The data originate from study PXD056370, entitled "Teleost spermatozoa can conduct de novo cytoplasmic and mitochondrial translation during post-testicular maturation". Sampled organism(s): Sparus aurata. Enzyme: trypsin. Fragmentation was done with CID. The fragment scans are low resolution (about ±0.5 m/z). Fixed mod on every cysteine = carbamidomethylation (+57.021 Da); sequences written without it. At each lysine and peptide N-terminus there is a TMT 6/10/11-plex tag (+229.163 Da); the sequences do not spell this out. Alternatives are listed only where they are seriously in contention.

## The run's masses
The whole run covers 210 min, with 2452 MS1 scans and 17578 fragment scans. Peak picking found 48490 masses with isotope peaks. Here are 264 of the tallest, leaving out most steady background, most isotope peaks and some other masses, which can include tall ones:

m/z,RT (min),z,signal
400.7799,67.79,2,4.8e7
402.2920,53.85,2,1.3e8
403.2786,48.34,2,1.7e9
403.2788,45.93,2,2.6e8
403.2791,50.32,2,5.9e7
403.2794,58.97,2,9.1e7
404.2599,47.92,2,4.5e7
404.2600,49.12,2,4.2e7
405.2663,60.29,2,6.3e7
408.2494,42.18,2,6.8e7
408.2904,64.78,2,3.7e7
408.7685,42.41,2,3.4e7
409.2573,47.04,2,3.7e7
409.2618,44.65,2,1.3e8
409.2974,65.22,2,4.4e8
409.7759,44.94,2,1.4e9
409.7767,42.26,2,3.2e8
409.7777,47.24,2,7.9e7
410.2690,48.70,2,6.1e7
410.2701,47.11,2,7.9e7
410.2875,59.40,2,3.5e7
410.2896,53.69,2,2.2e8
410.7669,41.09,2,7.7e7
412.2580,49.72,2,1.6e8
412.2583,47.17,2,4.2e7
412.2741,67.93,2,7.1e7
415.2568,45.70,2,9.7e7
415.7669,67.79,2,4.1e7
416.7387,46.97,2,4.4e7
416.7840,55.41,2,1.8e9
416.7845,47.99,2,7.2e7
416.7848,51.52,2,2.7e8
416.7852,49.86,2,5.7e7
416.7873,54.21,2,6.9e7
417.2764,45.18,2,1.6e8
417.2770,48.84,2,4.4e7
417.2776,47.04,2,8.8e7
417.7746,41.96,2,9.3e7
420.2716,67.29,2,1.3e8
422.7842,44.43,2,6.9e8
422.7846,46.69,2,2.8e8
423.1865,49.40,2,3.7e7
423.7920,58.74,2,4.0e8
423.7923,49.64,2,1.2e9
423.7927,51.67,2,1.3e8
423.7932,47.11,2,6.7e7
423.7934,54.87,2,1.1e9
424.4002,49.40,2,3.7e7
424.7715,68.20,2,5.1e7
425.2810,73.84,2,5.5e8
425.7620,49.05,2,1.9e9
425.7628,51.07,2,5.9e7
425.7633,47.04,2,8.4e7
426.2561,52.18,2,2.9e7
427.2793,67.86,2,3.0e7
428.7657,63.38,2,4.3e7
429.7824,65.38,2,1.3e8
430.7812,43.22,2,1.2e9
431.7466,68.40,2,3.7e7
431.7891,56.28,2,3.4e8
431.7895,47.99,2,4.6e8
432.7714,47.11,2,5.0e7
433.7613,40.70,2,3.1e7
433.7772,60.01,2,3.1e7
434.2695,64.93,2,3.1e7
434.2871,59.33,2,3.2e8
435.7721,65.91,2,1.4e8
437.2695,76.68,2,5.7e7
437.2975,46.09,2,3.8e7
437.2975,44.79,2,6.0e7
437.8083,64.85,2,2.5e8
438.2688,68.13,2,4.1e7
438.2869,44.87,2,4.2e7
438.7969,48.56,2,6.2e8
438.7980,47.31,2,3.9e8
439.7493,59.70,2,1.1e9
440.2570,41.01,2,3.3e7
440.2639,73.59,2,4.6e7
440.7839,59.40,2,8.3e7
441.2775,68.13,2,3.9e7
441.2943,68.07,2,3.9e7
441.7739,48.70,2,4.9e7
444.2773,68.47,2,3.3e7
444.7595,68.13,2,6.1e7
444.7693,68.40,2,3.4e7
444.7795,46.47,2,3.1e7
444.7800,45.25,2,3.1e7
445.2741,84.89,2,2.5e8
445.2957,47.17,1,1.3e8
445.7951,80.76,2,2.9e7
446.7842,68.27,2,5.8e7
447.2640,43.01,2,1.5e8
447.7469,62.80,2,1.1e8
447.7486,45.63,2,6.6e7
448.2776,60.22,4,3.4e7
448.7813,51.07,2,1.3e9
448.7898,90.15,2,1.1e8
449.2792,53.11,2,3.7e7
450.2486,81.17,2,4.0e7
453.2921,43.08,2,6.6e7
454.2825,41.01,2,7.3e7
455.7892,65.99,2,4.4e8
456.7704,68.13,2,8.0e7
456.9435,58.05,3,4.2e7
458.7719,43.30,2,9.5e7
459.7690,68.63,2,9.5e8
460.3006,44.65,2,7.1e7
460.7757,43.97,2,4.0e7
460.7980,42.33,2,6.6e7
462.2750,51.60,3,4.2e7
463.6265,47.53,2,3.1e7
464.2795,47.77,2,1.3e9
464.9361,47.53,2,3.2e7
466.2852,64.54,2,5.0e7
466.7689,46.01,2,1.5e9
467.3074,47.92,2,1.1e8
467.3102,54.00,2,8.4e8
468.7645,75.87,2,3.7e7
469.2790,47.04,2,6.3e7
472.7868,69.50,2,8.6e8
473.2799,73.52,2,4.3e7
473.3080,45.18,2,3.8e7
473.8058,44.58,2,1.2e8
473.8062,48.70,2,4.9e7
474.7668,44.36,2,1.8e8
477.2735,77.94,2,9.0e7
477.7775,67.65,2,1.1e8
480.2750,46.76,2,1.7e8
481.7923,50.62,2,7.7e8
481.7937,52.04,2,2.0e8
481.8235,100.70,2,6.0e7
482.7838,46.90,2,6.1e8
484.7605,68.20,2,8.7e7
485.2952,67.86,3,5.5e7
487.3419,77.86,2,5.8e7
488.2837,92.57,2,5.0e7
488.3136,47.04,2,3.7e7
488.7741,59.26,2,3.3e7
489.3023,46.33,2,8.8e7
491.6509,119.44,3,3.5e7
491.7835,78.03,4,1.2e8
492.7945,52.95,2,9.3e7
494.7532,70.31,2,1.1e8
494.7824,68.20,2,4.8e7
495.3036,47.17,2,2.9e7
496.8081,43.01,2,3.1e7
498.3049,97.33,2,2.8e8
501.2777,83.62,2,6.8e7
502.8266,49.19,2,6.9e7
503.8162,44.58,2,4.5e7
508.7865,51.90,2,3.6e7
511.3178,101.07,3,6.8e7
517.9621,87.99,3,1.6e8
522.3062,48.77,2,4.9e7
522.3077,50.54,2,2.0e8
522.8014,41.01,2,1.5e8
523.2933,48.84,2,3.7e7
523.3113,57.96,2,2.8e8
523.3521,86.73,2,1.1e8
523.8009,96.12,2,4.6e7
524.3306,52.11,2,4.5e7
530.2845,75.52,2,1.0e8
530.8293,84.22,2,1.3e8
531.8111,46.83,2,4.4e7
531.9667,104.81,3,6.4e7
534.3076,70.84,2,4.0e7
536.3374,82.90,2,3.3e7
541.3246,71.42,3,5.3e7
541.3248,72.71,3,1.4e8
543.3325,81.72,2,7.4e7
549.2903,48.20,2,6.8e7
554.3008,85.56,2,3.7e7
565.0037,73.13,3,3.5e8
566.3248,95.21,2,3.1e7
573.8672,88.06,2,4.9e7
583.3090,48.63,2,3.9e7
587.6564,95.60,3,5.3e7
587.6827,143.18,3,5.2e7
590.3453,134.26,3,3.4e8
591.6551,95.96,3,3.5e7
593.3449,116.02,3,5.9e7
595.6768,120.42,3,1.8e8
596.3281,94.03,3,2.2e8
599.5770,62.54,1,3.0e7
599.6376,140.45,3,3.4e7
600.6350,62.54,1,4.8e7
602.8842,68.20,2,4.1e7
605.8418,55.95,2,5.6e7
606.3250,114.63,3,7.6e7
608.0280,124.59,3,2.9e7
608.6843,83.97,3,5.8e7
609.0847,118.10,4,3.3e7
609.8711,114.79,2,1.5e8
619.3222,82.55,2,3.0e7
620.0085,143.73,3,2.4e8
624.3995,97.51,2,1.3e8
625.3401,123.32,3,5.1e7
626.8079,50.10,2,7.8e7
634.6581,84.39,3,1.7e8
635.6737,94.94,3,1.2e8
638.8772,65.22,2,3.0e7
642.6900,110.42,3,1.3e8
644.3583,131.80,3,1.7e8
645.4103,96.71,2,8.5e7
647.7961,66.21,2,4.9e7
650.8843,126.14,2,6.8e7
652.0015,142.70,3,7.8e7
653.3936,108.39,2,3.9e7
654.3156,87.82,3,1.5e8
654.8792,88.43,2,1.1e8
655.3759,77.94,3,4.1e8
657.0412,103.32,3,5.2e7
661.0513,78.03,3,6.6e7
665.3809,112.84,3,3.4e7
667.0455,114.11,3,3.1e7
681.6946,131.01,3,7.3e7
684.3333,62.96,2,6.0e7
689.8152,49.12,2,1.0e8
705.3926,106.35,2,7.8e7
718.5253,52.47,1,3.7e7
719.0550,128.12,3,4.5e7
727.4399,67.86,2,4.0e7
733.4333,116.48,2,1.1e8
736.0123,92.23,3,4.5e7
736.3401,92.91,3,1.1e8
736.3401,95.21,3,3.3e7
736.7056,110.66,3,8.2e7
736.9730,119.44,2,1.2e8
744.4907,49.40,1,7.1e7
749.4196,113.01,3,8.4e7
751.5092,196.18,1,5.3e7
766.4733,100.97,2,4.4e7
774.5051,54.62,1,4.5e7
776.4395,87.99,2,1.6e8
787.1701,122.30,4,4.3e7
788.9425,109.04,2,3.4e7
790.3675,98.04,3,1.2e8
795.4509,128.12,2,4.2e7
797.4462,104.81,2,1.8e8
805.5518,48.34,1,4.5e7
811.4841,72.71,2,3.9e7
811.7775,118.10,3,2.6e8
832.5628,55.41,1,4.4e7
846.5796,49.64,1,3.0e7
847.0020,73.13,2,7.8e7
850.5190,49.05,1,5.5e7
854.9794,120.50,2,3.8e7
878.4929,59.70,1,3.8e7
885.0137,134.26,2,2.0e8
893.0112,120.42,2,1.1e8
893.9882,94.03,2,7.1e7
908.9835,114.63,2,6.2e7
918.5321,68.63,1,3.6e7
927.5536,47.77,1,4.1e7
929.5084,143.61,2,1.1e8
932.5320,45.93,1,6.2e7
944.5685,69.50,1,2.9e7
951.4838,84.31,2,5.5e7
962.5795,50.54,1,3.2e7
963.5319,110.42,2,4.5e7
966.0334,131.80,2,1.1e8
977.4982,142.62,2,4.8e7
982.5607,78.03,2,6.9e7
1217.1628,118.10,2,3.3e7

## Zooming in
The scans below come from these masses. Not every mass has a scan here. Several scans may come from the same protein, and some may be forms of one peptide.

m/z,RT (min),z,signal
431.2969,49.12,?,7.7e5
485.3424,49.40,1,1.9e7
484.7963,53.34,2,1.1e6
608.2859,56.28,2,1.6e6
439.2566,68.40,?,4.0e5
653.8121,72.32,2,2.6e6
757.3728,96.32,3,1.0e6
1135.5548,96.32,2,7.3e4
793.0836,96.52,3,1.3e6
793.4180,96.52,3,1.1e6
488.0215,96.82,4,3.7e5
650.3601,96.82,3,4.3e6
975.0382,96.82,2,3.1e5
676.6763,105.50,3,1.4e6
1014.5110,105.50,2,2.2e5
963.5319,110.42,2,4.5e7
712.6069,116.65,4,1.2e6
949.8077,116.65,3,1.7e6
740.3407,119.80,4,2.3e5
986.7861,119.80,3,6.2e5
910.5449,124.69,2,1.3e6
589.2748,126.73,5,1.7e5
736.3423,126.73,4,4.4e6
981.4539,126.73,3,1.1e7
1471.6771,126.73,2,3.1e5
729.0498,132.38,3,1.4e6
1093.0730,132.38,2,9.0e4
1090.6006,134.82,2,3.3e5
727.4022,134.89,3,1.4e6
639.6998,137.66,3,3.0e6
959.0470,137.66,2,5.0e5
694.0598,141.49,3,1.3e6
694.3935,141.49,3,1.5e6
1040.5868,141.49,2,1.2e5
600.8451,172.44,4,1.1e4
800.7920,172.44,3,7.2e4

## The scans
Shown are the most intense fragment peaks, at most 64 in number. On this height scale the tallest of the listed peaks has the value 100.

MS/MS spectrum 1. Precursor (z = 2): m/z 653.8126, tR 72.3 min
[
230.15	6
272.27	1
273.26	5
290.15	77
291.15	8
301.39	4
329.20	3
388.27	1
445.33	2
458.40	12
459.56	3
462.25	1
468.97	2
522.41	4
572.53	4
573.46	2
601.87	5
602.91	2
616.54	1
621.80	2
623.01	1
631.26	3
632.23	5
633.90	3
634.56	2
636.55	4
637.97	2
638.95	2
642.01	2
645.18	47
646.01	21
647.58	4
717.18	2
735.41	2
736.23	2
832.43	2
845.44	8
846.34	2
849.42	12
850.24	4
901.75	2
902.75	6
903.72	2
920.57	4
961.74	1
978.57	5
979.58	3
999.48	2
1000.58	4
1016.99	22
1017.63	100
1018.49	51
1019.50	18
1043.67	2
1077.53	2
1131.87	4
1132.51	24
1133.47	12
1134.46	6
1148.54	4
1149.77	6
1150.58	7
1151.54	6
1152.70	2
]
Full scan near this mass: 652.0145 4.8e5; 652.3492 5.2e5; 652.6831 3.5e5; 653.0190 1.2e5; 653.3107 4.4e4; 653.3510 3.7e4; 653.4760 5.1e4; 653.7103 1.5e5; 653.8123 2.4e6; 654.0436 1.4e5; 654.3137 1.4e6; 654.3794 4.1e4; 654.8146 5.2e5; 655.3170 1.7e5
Likeliest peptide: VENSWGDDR, fairly high, 95%
Interpreted peaks: {"y2": 290.15, "y6": 735.41, "y7": 849.42, "y8": 978.57, "b1": 329.20, "b2": 458.40, "b3": 572.53, "b5": 845.44, "b7": 1017.63, "b8": 1132.51, "y2-NH3": 273.26, "b7-NH3": 1000.58, "a1": 301.39, "parent-H2O^2+": 645.18, "b2 13C": 459.56, "b3 13C": 573.46, "b5 13C": 846.34, "y7 13C": 850.24, "y8 13C": 979.58, "b7 13C": 1018.49, "b8 13C": 1133.47}

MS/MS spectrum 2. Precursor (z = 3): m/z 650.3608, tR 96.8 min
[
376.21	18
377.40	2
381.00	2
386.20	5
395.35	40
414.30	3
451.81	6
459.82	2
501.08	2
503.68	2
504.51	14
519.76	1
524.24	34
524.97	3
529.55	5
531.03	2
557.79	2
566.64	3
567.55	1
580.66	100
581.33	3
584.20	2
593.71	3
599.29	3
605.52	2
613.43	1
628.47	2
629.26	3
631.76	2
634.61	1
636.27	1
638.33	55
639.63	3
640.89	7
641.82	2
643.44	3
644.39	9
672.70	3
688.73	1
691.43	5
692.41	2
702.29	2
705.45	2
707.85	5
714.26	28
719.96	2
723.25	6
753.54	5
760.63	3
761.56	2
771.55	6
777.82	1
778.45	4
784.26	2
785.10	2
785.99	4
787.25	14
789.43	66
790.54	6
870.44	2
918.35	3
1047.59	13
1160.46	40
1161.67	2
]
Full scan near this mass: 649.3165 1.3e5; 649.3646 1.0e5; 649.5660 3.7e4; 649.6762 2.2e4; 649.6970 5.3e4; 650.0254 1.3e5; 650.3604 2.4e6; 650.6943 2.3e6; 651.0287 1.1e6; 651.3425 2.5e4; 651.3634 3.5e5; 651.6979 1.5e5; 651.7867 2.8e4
Likeliest peptide: QDFAVQELPSTQK, high, 99%
Interpreted peaks: {"y1": 376.21, "y2": 504.51, "y3": 605.52, "y5": 789.43, "y5^2+": 395.35, "y6^2+": 451.81, "y8^2+": 580.66, "b4": 691.43, "b6^2+": 459.82, "b7": 1047.59, "b7^2+": 524.24, "b8": 1160.46, "y5-H2O": 771.55, "b11-H2O^2+": 714.26, "b12^2+ or y12-H2O^2+": 787.25, "parent-H2O^3+": 644.39, "y1 13C": 377.40}

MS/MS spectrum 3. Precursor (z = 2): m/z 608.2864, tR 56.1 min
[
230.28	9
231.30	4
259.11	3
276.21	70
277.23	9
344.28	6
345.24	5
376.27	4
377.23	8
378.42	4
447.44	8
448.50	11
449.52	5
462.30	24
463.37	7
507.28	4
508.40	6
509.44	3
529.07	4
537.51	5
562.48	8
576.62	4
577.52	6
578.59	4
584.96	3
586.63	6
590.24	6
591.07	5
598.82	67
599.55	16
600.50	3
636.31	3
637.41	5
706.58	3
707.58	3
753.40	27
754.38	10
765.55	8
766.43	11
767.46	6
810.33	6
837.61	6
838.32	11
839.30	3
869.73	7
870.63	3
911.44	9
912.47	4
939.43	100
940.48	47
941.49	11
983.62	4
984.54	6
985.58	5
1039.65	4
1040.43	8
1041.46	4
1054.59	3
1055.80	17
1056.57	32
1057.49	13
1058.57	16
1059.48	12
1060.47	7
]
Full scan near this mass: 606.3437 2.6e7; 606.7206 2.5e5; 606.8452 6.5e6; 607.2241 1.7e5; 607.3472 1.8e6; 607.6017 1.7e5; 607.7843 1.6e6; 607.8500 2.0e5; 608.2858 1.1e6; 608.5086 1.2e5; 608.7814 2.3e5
Likeliest peptide: FCSEGETR via the M+1 peak, high, 99%
Interpreted peaks: {"y2": 276.21, "y4": 462.30, "y7": 838.32, "b1": 377.23, "b4": 753.40, "b5": 810.33, "b6": 939.43, "b7": 1040.43, "y2-NH3": 259.11, "a6": 911.44, "parent-H2O^2+": 598.82, "parent-NH3^2+": 599.55, "y4 13C": 463.37, "b4 13C": 754.38, "y7 13C": 839.30, "b6 13C": 940.48, "b7 13C": 1041.46}

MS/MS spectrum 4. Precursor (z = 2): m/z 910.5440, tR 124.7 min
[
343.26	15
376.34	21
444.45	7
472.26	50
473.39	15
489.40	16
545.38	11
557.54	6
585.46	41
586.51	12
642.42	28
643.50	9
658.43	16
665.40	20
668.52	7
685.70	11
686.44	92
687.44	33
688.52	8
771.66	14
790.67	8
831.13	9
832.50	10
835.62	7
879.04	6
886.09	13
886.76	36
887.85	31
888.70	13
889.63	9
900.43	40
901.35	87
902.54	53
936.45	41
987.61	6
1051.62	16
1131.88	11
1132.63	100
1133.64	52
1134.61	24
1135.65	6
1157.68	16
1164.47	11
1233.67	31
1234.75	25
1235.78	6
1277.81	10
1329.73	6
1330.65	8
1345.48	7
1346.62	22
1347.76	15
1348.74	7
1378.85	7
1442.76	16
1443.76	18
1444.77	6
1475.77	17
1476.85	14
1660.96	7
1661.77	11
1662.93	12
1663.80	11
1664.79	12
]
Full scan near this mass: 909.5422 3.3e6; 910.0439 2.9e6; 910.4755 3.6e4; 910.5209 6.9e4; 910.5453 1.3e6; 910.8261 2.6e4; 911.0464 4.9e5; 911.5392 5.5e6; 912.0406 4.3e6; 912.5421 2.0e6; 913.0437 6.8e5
Likeliest peptide: LELTPMNTSLLK via the M+2 peak, high, 99%
Interpreted peaks: {"y1": 376.34, "y2": 489.40, "y5": 790.67, "y8": 1132.63, "y9": 1233.67, "y10": 1346.62, "y11": 1475.77, "b1": 343.26, "b2": 472.26, "b3": 585.46, "b4": 686.44, "b11": 1442.76, "b4-H2O": 668.52, "a4": 658.43, "parent-H2O^2+": 900.43, "parent-NH3^2+": 901.35, "b2 13C": 473.39, "b3 13C": 586.51, "b4 13C": 687.44, "y8 13C": 1133.64, "y9 13C": 1234.75, "y10 13C": 1347.76, "b11 13C": 1443.76, "y11 13C": 1476.85}

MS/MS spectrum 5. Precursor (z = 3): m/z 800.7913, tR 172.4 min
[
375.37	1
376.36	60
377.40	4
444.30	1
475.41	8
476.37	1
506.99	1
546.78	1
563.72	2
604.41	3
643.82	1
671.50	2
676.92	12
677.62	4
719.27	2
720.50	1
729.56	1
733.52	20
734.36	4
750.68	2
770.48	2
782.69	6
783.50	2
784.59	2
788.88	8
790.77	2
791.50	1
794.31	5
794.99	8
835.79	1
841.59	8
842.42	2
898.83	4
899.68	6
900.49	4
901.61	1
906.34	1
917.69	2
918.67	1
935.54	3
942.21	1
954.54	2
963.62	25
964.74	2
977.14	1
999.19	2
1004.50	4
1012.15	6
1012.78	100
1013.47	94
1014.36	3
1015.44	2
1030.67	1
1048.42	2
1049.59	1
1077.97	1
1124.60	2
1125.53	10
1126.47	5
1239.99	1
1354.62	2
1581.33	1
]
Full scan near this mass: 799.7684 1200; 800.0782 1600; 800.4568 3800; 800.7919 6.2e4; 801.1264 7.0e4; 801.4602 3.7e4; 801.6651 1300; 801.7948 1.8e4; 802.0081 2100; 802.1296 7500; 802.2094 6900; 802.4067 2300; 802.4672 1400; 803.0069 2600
Likeliest peptide: DVGGLEVLINLLDTDEVK, high, 99%
Interpreted peaks: {"y1": 376.36, "y2": 475.41, "y3": 604.41, "y6": 935.54, "b5": 671.50, "b7": 899.68, "b8": 1012.78, "b9": 1125.53, "b11^2+": 676.92, "b12^2+": 733.52, "b14^2+": 841.59, "b16^2+": 963.62, "b17^2+": 1013.47, "y6-H2O": 917.69, "parent-H2O^3+": 794.99, "y1 13C": 377.40, "y2 13C": 476.37, "b7 13C": 900.49, "y6-H2O 13C": 918.67, "b9 13C": 1126.47}

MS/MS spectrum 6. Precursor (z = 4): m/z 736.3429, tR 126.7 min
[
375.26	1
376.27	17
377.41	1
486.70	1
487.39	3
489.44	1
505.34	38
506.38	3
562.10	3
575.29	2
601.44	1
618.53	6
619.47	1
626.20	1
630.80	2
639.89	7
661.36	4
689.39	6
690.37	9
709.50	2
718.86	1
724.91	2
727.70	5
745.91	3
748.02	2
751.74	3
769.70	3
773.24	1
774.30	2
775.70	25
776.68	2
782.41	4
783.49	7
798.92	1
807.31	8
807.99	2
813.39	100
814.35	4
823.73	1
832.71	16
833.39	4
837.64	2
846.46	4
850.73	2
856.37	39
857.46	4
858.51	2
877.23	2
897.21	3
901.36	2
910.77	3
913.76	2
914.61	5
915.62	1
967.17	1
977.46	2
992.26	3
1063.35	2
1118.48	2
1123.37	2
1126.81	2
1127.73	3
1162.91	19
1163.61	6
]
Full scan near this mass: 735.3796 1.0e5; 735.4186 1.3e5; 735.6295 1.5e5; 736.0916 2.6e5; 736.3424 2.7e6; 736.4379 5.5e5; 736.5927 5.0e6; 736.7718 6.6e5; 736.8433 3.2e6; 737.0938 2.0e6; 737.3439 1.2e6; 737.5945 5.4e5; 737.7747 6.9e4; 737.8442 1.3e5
Likeliest peptide: NADMSEDMQQDAVECATQALEK, high, 99%
Interpreted peaks: {"y1": 376.27, "y2": 505.34, "y3": 618.53, "y9^2+": 639.89, "y11^2+": 724.91, "y12^2+": 782.41, "y13^2+": 846.46, "b4": 661.36, "b8": 1123.37, "b10^2+": 690.37, "b12^2+": 783.49, "b13^2+": 832.71, "b19^2+": 1162.91, "y2-H2O": 487.39, "y1 13C": 377.41, "y2 13C": 506.38, "y3 13C": 619.47}

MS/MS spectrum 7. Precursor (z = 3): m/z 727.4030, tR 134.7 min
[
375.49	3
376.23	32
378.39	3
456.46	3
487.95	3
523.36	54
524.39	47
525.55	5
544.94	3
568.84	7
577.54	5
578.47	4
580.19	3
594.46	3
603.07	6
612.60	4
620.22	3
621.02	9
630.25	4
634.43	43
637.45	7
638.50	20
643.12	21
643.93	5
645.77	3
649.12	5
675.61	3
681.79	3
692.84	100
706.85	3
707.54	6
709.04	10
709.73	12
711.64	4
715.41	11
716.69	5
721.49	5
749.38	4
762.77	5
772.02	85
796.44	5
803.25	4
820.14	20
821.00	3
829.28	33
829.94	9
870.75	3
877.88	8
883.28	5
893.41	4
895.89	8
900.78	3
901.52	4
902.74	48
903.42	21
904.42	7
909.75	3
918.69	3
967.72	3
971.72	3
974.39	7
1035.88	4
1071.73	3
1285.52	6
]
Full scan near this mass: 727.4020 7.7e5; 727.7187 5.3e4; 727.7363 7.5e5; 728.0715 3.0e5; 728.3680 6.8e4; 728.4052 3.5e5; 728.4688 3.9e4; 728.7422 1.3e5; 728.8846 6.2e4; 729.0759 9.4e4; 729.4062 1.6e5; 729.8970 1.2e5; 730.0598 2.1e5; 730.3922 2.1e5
Likeliest peptide: EPLQWSTTLVASDFK, high, 99%
Interpreted peaks: {"y1": 376.23, "y2": 523.36, "y3": 638.50, "y5": 796.44, "b2": 456.46, "b7": 1071.73, "b9^2+": 643.12, "b10^2+": 692.84, "b12^2+": 772.02, "b13^2+": 829.28, "b14^2+": 903.42, "b9-H2O^2+": 634.43}

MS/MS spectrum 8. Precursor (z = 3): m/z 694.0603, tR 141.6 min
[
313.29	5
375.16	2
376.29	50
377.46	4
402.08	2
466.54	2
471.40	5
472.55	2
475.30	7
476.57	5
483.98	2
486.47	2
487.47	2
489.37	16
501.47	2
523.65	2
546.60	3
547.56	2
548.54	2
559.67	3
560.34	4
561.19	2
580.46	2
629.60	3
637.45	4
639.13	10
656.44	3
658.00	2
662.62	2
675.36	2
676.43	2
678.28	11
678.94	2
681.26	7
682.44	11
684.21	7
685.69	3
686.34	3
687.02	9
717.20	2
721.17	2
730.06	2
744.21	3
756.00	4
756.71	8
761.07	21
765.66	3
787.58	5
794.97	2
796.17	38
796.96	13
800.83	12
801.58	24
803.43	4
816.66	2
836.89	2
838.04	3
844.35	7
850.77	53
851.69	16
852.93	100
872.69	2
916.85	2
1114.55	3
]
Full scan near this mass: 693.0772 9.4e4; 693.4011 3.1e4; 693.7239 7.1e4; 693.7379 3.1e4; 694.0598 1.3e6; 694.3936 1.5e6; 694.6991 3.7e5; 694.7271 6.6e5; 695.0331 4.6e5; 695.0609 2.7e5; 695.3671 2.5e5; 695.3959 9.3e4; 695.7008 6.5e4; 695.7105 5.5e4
Likeliest peptide: GIPFDLELYNEALK, fairly high, 90%
Interpreted peaks: {"y1": 376.29, "y2": 489.37, "y3": 560.34, "y5": 803.43, "b7^2+": 501.47, "b8": 1114.55, "b9^2+": 639.13, "b11^2+": 761.07, "b12^2+": 796.17, "b13^2+": 852.93, "y2-H2O": 471.40, "y1 13C": 377.46, "y2-H2O 13C": 472.55}

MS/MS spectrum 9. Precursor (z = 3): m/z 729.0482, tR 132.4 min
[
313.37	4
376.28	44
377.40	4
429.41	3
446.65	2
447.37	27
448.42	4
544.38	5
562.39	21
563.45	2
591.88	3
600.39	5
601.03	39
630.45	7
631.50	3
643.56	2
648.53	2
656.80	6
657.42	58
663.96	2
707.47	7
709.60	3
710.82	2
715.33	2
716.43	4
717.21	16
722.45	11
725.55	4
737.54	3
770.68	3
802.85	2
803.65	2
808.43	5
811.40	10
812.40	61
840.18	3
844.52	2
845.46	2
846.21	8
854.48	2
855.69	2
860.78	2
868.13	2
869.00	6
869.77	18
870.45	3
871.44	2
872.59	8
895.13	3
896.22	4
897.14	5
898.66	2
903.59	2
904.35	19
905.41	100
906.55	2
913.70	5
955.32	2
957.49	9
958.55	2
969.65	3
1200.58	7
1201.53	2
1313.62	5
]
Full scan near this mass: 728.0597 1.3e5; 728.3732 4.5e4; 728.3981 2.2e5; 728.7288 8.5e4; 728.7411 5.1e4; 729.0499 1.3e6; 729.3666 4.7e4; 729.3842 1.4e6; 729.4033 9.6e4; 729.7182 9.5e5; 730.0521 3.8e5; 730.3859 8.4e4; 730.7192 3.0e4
Likeliest peptide: EQVEEINELFYDAK, high, 99%
Interpreted peaks: {"y1": 376.28, "y2": 447.37, "y3": 562.39, "y4": 725.55, "y5": 872.59, "b5": 844.52, "b6": 957.49, "b8": 1200.58, "b8^2+": 601.03, "b9": 1313.62, "b9^2+": 657.42, "b11^2+": 812.40, "b12^2+": 869.77, "b13^2+": 905.41, "y3-H2O": 544.38, "y4-H2O": 707.47, "b8-H2O^2+": 591.88, "y1 13C": 377.40, "y2 13C": 448.42, "y3 13C": 563.45, "b6 13C": 958.55, "b8 13C": 1201.53}

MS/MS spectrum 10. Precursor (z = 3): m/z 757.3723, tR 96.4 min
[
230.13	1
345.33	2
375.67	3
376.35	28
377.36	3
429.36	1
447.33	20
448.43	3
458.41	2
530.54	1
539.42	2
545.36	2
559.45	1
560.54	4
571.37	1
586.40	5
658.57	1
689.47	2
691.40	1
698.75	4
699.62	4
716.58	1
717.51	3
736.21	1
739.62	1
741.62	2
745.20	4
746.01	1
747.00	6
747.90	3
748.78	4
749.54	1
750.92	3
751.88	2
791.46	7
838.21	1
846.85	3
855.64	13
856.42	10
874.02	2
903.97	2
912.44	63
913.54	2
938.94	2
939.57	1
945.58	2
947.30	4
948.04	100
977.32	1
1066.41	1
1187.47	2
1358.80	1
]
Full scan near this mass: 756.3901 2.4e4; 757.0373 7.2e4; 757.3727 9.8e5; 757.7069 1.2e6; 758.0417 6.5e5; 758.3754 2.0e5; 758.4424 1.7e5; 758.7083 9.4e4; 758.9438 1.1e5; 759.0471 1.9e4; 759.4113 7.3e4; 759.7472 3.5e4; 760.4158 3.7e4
Likeliest peptide: SDISEMDTDGTEAEIAK, fairly high, 90%
Interpreted peaks: {"y1": 376.35, "y2": 447.33, "y3": 560.54, "y4": 689.47, "b13^2+": 791.46, "b15^2+": 912.44, "b16^2+": 948.04, "b14-H2O^2+": 846.85, "b16-H2O^2+": 938.94, "y1 13C": 377.36, "y2 13C": 448.43}

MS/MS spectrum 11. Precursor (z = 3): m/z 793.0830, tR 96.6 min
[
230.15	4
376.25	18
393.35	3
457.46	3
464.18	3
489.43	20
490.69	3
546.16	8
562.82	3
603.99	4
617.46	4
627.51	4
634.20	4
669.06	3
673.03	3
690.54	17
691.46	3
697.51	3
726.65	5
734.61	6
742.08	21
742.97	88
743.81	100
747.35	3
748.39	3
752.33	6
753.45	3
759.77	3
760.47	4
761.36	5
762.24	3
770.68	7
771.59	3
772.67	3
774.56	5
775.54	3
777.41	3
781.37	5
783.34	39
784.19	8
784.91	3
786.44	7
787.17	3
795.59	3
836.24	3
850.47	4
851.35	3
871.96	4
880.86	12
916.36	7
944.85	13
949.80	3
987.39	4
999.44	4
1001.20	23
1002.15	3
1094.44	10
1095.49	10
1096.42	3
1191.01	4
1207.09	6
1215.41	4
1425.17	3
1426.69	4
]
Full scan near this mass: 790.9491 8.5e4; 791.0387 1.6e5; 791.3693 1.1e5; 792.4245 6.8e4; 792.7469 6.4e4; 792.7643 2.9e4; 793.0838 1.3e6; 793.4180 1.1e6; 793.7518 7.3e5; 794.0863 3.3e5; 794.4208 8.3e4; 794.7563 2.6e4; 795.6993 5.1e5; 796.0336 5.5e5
Likeliest peptide: ISQIQAESEQCQEAGLK, fairly high, 90%
Interpreted peaks: {"y1": 376.25, "y2": 489.43, "y3": 546.16, "y4": 617.46, "b7": 999.44, "b11^2+": 752.33, "b13^2+": 880.86, "b15^2+": 944.85, "b16^2+": 1001.20, "b11-H2O^2+": 743.81}

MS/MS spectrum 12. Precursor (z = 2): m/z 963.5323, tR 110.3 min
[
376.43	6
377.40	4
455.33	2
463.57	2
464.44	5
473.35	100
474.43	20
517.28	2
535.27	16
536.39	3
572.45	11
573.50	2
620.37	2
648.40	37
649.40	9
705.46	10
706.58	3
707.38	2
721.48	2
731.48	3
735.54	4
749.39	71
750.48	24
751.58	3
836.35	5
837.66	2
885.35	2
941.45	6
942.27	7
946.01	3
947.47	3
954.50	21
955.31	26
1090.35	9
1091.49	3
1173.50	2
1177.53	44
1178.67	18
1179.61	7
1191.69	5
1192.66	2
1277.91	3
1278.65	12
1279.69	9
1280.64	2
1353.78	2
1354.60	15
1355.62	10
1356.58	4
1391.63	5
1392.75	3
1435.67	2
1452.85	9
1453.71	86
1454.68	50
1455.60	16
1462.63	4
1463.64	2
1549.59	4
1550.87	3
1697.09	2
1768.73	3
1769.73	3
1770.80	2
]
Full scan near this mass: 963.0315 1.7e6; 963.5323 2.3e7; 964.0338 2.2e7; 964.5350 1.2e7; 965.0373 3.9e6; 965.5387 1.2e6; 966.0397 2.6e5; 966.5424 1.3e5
Likeliest peptide: no peptide assigned

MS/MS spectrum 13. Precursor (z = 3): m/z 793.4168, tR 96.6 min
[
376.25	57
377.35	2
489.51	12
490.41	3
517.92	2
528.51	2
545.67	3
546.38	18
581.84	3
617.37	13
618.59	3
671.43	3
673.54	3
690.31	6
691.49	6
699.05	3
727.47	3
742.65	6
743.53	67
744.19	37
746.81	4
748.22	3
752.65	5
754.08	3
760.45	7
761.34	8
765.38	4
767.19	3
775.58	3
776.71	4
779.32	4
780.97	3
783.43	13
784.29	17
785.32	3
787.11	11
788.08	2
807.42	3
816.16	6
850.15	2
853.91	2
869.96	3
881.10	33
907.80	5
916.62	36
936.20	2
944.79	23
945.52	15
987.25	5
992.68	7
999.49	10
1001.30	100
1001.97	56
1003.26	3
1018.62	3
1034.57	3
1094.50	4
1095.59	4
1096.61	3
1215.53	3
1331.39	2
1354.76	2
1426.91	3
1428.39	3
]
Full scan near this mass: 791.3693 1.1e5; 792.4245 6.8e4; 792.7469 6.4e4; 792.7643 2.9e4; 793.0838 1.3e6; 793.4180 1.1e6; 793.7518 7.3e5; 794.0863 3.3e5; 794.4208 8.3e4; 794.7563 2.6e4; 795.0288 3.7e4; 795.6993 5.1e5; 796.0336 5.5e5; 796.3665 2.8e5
Likeliest peptide: ISQIQAESEQCQEAGLK via the M+1 peak, high, 99%
Interpreted peaks: {"y1": 376.25, "y2": 489.51, "y3": 546.38, "y4": 617.37, "y7": 1034.57, "y8^2+": 581.84, "y13^2+": 853.91, "b4": 671.43, "b7": 999.49, "b9": 1215.53, "b13^2+": 881.10, "b14^2+": 916.62, "b15^2+": 944.79, "b16^2+": 1001.30, "b11-H2O^2+": 743.53, "b12-H2O^2+": 807.42, "parent-H2O^3+": 787.11, "y1 13C": 377.35, "y2 13C": 490.41}

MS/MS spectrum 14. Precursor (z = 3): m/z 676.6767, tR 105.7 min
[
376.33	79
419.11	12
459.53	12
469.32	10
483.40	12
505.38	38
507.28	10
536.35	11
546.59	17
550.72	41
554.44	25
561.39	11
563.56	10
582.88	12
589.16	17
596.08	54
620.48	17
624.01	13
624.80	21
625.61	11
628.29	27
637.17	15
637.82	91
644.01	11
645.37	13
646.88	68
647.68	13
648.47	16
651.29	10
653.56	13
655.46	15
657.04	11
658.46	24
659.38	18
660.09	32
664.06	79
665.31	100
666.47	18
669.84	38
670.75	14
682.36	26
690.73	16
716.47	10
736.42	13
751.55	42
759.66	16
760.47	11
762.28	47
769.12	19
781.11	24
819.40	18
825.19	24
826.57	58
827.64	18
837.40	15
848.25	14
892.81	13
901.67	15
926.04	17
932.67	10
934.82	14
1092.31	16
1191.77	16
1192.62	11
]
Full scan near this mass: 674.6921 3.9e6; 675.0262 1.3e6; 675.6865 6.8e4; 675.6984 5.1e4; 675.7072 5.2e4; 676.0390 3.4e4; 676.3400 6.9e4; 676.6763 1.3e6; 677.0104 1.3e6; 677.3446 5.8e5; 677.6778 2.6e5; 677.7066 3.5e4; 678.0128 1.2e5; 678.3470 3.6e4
Likeliest peptide: VETMELCVTACEK, high, 99%
Interpreted peaks: {"y1": 376.33, "y2": 505.38, "y3": 665.31, "y4": 736.42, "y5": 837.40, "y9^2+": 669.84, "b5": 819.40, "b6": 932.67, "b8^2+": 596.08, "b9^2+": 646.88, "b10^2+": 682.36, "b11^2+": 762.28, "b9-H2O^2+": 637.82, "y3 13C": 666.47}

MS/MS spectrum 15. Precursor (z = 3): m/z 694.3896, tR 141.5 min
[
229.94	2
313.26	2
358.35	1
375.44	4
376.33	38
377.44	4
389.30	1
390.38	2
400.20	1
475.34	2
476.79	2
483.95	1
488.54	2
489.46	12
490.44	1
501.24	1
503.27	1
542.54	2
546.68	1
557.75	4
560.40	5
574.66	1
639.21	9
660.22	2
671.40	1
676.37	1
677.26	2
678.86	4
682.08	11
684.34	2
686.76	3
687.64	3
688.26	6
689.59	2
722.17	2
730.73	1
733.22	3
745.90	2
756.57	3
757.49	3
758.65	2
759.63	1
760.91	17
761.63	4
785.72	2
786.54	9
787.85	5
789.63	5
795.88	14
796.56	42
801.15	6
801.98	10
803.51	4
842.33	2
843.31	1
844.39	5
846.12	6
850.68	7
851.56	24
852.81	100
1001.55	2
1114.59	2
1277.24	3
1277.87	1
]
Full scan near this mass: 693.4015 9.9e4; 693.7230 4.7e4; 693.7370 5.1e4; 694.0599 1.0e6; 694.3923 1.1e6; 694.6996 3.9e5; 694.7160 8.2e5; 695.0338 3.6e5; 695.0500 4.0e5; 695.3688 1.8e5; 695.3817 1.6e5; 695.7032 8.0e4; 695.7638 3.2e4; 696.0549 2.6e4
Likeliest peptide: GIPFDLELYNEALK via the M+1 peak, fairly high, 90%
Interpreted peaks: {"y1": 376.33, "y2": 489.46, "y3": 560.40, "y5": 803.51, "b8": 1114.59, "b9^2+": 639.21, "b11^2+": 760.91, "b12^2+": 796.56, "b13^2+": 852.81, "y3-H2O": 542.54, "y5-NH3": 786.54, "b10-H2O^2+": 687.64, "y1 13C": 377.44, "y2 13C": 490.44}

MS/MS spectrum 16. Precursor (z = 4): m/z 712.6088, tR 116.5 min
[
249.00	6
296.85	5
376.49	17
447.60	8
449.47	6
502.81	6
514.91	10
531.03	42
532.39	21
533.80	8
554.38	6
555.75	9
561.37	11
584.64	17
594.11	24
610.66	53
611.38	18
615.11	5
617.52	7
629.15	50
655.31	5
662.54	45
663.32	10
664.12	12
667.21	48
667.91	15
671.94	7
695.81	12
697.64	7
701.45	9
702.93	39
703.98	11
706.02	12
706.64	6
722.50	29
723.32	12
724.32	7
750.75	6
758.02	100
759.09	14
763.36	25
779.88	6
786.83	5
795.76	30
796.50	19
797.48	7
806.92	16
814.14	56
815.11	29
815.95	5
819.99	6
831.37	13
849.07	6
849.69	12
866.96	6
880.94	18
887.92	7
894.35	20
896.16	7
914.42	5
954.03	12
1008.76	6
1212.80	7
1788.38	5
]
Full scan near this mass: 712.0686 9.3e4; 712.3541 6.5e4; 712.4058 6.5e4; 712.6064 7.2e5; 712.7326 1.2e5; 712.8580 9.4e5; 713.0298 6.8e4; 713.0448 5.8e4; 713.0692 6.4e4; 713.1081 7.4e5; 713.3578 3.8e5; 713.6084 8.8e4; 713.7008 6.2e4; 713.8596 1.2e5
Likeliest peptide: NPSADVQSSAAWALCPCIENAK, high, 99%
Interpreted peaks: {"y1": 376.49, "y3": 561.37, "y7^2+": 531.03, "y8^2+": 610.66, "y9^2+": 667.21, "y10^2+": 702.93, "y11^2+": 795.76, "y12^2+": 831.37, "y13^2+": 866.96, "y15^2+": 954.03, "b8^2+": 514.91, "b10^2+": 594.11, "b11^2+": 629.15, "b12^2+": 722.50, "b13^2+": 758.02, "b14^2+": 814.14, "b15^2+": 894.35, "y11-H2O^2+": 786.83}

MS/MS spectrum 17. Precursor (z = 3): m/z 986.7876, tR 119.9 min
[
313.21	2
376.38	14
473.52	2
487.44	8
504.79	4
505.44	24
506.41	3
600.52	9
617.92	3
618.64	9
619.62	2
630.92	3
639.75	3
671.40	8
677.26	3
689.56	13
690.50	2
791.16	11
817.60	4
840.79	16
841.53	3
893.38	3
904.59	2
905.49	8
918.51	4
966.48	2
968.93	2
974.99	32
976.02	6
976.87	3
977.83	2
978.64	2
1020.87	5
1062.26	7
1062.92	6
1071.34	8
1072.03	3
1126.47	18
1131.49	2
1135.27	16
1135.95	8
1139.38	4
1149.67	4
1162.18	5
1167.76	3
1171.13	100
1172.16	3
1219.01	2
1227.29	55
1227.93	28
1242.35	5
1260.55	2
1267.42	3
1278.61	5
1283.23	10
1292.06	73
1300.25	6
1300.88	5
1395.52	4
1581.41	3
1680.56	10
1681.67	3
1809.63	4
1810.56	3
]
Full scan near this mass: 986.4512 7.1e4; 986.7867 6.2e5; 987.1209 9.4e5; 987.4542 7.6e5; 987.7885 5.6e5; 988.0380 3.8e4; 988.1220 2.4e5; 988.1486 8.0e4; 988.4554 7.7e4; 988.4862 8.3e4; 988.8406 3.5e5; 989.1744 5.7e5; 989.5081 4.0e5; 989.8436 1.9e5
Relative to scan 6, this peptide measures about 16.00 Da heavier. Recurring here: scan 6's y1, y2 and y3. Moved by the same mass, divided by the ion's charge: that scan's b4 to 677.26, b12^2+ to 791.16, b13^2+ to 840.79, b19^2+ to 1171.13.
Likeliest peptide: NADM[+15.9949]SEDMQQDAVECATQALEK, high, 99%
Interpreted peaks: {"y1": 376.38, "y2": 505.44, "y3": 618.64, "y4": 689.56, "y5": 817.60, "y6": 918.51, "y8": 1149.67, "y9": 1278.61, "b4": 677.26, "b6": 893.38, "b10": 1395.52, "b12^2+": 791.16, "b13^2+": 840.79, "b14^2+": 905.49, "b18^2+": 1135.27, "b19^2+": 1171.13, "b20^2+": 1227.29, "b21^2+": 1292.06, "y2-H2O": 487.44, "y3-H2O": 600.52, "b18-H2O^2+": 1126.47, "b19-H2O^2+": 1162.18, "b21-H2O^2+": 1283.23, "y2 13C": 506.41, "y3 13C": 619.62, "y4 13C": 690.50}

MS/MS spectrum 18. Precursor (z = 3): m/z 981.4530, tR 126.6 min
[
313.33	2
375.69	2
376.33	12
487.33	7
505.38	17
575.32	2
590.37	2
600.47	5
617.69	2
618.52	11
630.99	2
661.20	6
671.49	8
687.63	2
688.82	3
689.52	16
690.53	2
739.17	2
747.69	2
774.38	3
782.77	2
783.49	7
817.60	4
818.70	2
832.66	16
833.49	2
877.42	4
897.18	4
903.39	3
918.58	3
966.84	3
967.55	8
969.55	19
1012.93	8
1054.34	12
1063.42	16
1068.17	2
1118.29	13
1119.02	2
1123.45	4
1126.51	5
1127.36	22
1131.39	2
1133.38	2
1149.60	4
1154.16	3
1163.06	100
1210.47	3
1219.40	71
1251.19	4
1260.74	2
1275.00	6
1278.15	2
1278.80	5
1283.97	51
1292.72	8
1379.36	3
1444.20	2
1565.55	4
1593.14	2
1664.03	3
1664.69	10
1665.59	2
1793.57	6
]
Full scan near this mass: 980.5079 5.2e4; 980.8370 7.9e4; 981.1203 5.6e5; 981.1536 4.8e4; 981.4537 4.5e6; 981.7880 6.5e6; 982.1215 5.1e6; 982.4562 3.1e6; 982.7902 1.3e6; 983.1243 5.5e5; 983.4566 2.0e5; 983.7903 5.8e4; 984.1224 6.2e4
The same neutral mass as scan 6, in a different charge state and at about the same time. Recurring here: scan 6's b4, b8, b12^2+, b13^2+, b19^2+, y1, y2 and y3.
Likeliest peptide: NADMSEDMQQDAVECATQALEK, high, 99%
Interpreted peaks: {"y1": 376.33, "y2": 505.38, "y3": 618.52, "y4": 689.52, "y5": 817.60, "y6": 918.58, "y8": 1149.60, "y8^2+": 575.32, "y9": 1278.80, "b4": 661.20, "b6": 877.42, "b8": 1123.45, "b12": 1565.55, "b12^2+": 783.49, "b13": 1664.69, "b13^2+": 832.66, "b16^2+": 1012.93, "b17^2+": 1063.42, "b18^2+": 1127.36, "b19^2+": 1163.06, "b20^2+": 1219.40, "b21^2+": 1283.97, "y2-H2O": 487.33, "y3-H2O": 600.47, "y4-H2O": 671.49, "b17-H2O^2+": 1054.34, "b19-H2O^2+": 1154.16, "b21-H2O^2+": 1275.00, "y4 13C": 690.53, "y5 13C": 818.70, "b13 13C": 1665.59}

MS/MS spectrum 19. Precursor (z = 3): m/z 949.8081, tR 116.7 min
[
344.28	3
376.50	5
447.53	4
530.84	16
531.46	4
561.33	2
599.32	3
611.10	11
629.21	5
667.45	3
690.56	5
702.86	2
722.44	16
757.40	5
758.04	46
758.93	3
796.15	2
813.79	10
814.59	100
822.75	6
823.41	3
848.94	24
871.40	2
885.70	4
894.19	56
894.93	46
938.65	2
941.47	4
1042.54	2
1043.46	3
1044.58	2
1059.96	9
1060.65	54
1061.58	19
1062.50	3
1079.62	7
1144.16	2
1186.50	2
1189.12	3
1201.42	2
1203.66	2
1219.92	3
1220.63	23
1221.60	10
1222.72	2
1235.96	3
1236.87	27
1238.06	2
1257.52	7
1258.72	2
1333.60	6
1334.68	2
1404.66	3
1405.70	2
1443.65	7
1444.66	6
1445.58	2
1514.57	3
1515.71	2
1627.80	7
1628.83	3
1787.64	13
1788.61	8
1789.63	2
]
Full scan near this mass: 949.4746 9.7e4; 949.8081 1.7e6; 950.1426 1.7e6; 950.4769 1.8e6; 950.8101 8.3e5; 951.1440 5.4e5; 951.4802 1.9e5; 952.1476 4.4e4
The same neutral mass as scan 16, at another charge and at about the same time. Shared peaks include scan 16's b14^2+, b15^2+, y3, y7^2+, y8^2+, y9^2+, y10^2+ and y11^2+.
Likeliest peptide: NPSADVQSSAAWALCPCIENAK, high, 99%
Interpreted peaks: {"y3": 561.33, "y7": 1060.65, "y7^2+": 530.84, "y8": 1220.63, "y8^2+": 611.10, "y9": 1333.60, "y9^2+": 667.45, "y10": 1404.66, "y10^2+": 702.86, "y11^2+": 796.15, "b1": 344.28, "b4": 599.32, "b7": 941.47, "b10": 1186.50, "b11": 1257.52, "b11^2+": 629.21, "b12": 1443.65, "b12^2+": 722.44, "b13": 1514.57, "b13^2+": 758.04, "b14": 1627.80, "b14^2+": 814.59, "b15": 1787.64, "b15^2+": 894.19, "b18^2+": 1079.62, "b21^2+": 1236.87, "y7-NH3": 1043.46, "y7-NH3 13C": 1044.58, "y7 13C": 1061.58, "y8 13C": 1221.60, "b11 13C": 1258.72, "y9 13C": 1334.68, "y10 13C": 1405.70, "b12 13C": 1444.66, "b13 13C": 1515.71, "b14 13C": 1628.83, "b15 13C": 1788.61}

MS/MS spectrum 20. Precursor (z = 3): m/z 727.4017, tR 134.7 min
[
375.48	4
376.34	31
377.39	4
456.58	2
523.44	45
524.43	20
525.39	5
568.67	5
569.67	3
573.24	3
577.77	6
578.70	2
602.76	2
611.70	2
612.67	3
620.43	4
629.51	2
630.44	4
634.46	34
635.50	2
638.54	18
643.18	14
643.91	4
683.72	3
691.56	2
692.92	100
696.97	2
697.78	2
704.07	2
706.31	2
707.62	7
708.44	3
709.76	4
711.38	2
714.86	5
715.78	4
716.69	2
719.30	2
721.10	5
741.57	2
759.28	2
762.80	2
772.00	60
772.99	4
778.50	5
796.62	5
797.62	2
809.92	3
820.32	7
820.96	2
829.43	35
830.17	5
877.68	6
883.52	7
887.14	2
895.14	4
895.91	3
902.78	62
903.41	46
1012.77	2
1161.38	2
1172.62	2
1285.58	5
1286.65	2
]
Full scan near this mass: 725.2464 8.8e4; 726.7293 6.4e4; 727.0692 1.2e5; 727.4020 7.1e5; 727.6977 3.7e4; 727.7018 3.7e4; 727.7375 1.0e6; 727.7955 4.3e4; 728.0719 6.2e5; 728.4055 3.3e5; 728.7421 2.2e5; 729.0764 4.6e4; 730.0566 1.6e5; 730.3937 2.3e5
The same precursor as scan 7 and at about the same time. Recurring here: scan 7's b10^2+, b12^2+, b13^2+, b14^2+, y1, y2, y3 and y5.
Likeliest peptide: EPLQWSTTLVASDFK, high, 99%
Interpreted peaks: {"y1": 376.34, "y2": 523.44, "y3": 638.54, "y5": 796.62, "b5": 883.52, "b8": 1172.62, "b9^2+": 643.18, "b10^2+": 692.92, "b12^2+": 772.00, "b13^2+": 829.43, "b14^2+": 903.41, "y3-H2O": 620.43, "y5-H2O": 778.50, "b9-H2O^2+": 634.46, "y1 13C": 377.39, "y2 13C": 524.43, "y5 13C": 797.62}

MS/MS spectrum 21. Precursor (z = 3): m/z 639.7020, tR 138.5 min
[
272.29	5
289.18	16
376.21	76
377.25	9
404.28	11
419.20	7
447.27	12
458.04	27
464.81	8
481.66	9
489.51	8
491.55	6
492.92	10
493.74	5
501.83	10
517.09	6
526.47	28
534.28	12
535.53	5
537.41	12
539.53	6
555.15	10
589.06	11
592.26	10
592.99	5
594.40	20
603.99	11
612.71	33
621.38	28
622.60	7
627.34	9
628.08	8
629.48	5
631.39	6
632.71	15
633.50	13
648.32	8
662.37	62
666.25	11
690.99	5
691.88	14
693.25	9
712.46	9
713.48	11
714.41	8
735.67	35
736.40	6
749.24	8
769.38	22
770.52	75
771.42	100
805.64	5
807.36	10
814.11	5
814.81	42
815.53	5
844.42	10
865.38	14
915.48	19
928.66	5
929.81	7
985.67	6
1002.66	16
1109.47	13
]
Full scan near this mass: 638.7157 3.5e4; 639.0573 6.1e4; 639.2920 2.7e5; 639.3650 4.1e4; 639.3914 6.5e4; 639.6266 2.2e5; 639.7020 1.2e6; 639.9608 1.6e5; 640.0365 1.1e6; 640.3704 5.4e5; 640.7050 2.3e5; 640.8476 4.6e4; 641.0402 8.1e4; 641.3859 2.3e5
Likeliest peptide: ALESTIAPIVVFASNR, fairly high, 90%
Interpreted peaks: {"y2": 289.18, "y3": 376.21, "y4": 447.27, "y6": 693.25, "y9": 1002.66, "y9^2+": 501.83, "y10^2+": 537.41, "b6": 844.42, "b7": 915.48, "b10^2+": 612.71, "b11^2+": 662.37, "b12^2+": 735.67, "b13^2+": 771.42, "b14^2+": 814.81, "y9-H2O^2+": 492.92, "b5-H2O": 713.48, "b10-H2O^2+": 603.99, "y3 13C": 377.25}

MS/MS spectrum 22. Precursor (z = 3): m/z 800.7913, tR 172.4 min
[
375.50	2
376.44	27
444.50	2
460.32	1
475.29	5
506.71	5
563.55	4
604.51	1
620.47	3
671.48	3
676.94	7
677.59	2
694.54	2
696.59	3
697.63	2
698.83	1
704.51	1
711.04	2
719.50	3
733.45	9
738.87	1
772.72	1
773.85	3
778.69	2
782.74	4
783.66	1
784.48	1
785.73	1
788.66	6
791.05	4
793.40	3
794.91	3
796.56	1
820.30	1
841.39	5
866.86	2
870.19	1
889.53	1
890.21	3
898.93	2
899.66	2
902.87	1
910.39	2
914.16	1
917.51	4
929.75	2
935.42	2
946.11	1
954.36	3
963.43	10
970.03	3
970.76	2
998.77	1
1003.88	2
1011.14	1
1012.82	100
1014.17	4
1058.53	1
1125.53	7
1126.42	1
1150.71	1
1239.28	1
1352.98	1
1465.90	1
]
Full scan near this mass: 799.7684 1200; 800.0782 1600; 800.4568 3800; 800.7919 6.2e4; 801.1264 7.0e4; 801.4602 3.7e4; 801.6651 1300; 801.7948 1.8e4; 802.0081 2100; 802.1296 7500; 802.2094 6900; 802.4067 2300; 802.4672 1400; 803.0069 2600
Same precursor as scan 5 and at about the same time. Shared peaks include that scan's b5, b8, b11^2+, b12^2+, b16^2+, y1 and y2.
Likeliest peptide: DVGGLEVLINLLDTDEVK, high, 99%
Interpreted peaks: {"y1": 376.44, "y2": 475.29, "y4": 719.50, "b5": 671.48, "b8": 1012.82, "b9^2+": 563.55, "b10^2+": 620.47, "b11^2+": 676.94, "b12^2+": 733.45, "b13^2+": 791.05, "b16^2+": 963.43, "y6-H2O": 917.51, "b15-H2O^2+": 890.21, "parent-H2O^3+": 794.91}

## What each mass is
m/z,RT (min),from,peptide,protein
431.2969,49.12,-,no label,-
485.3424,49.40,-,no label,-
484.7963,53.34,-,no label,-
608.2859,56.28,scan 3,FCSEGETR via the M+1 peak,ODAD2
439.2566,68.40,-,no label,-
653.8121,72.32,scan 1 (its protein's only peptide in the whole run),VENSWGDDR,BLMH (rests on one peptide)
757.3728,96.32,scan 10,SDISEMDTDGTEAEIAK,odad1
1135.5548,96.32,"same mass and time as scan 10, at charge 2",SDISEMDTDGTEAEIAK,odad1
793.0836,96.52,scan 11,ISQIQAESEQCQEAGLK,odad1
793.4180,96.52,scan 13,ISQIQAESEQCQEAGLK via the M+1 peak,odad1
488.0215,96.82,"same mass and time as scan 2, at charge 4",QDFAVQELPSTQK,ODAD2
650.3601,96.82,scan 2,QDFAVQELPSTQK,ODAD2
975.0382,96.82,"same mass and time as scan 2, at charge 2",QDFAVQELPSTQK,ODAD2
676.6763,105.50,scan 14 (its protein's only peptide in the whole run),VETMELCVTACEK,DNAL4 (rests on one peptide)
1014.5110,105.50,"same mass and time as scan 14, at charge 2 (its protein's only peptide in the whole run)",VETMELCVTACEK,DNAL4 (rests on one peptide)
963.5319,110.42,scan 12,no label,-
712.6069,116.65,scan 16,NPSADVQSSAAWALCPCIENAK,ODAD2
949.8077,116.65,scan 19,NPSADVQSSAAWALCPCIENAK,ODAD2
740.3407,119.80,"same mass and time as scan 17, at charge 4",NADM[+15.9949]SEDMQQDAVECATQALEK,dynll1
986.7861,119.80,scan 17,NADM[+15.9949]SEDMQQDAVECATQALEK,dynll1
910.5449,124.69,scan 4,LELTPMNTSLLK via the M+2 peak,ODAD2
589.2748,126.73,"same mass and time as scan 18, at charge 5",NADMSEDMQQDAVECATQALEK,dynll1
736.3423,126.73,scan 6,NADMSEDMQQDAVECATQALEK,dynll1
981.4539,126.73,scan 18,NADMSEDMQQDAVECATQALEK,dynll1
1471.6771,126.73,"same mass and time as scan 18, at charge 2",NADMSEDMQQDAVECATQALEK,dynll1
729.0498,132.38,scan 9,EQVEEINELFYDAK,RUVBL1
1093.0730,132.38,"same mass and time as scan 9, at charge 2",EQVEEINELFYDAK,RUVBL1
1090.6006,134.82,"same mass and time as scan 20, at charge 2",EPLQWSTTLVASDFK,ODAD2
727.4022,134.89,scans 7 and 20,EPLQWSTTLVASDFK,ODAD2
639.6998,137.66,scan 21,ALESTIAPIVVFASNR,RUVBL1
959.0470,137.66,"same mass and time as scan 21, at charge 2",ALESTIAPIVVFASNR,RUVBL1
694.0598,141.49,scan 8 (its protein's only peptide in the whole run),GIPFDLELYNEALK,RPA3 (rests on one peptide)
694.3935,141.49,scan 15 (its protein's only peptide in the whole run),GIPFDLELYNEALK via the M+1 peak,RPA3 (rests on one peptide)
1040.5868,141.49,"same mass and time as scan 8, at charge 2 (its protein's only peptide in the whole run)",GIPFDLELYNEALK,RPA3 (rests on one peptide)
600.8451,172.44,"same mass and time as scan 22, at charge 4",DVGGLEVLINLLDTDEVK,ODAD2
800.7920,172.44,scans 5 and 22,DVGGLEVLINLLDTDEVK,ODAD2

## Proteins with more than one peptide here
- Scans 2, 3, 4, 5, 7, 16, 19, 20 and 22: 6 peptides of Outer dynein arm docking complex subunit 2 (ODAD2, A0A671YSG6). These scans cover residues 21-32, 55-69, 216-223, 317-329, 519-536 and 873-894 of its 1101 residues.
- Scans 9 and 21: 2 peptides of RuvB-like helicase (RUVBL1, A0A671W2D9). These scans cover residues 369-384 and 479-492 of its 507 residues.
- Scans 10, 11 and 13: 2 peptides of Outer dynein arm docking complex subunit 1 (odad1, A0A671W6X0). These scans cover residues 12-28 and 354-370 of its 565 residues.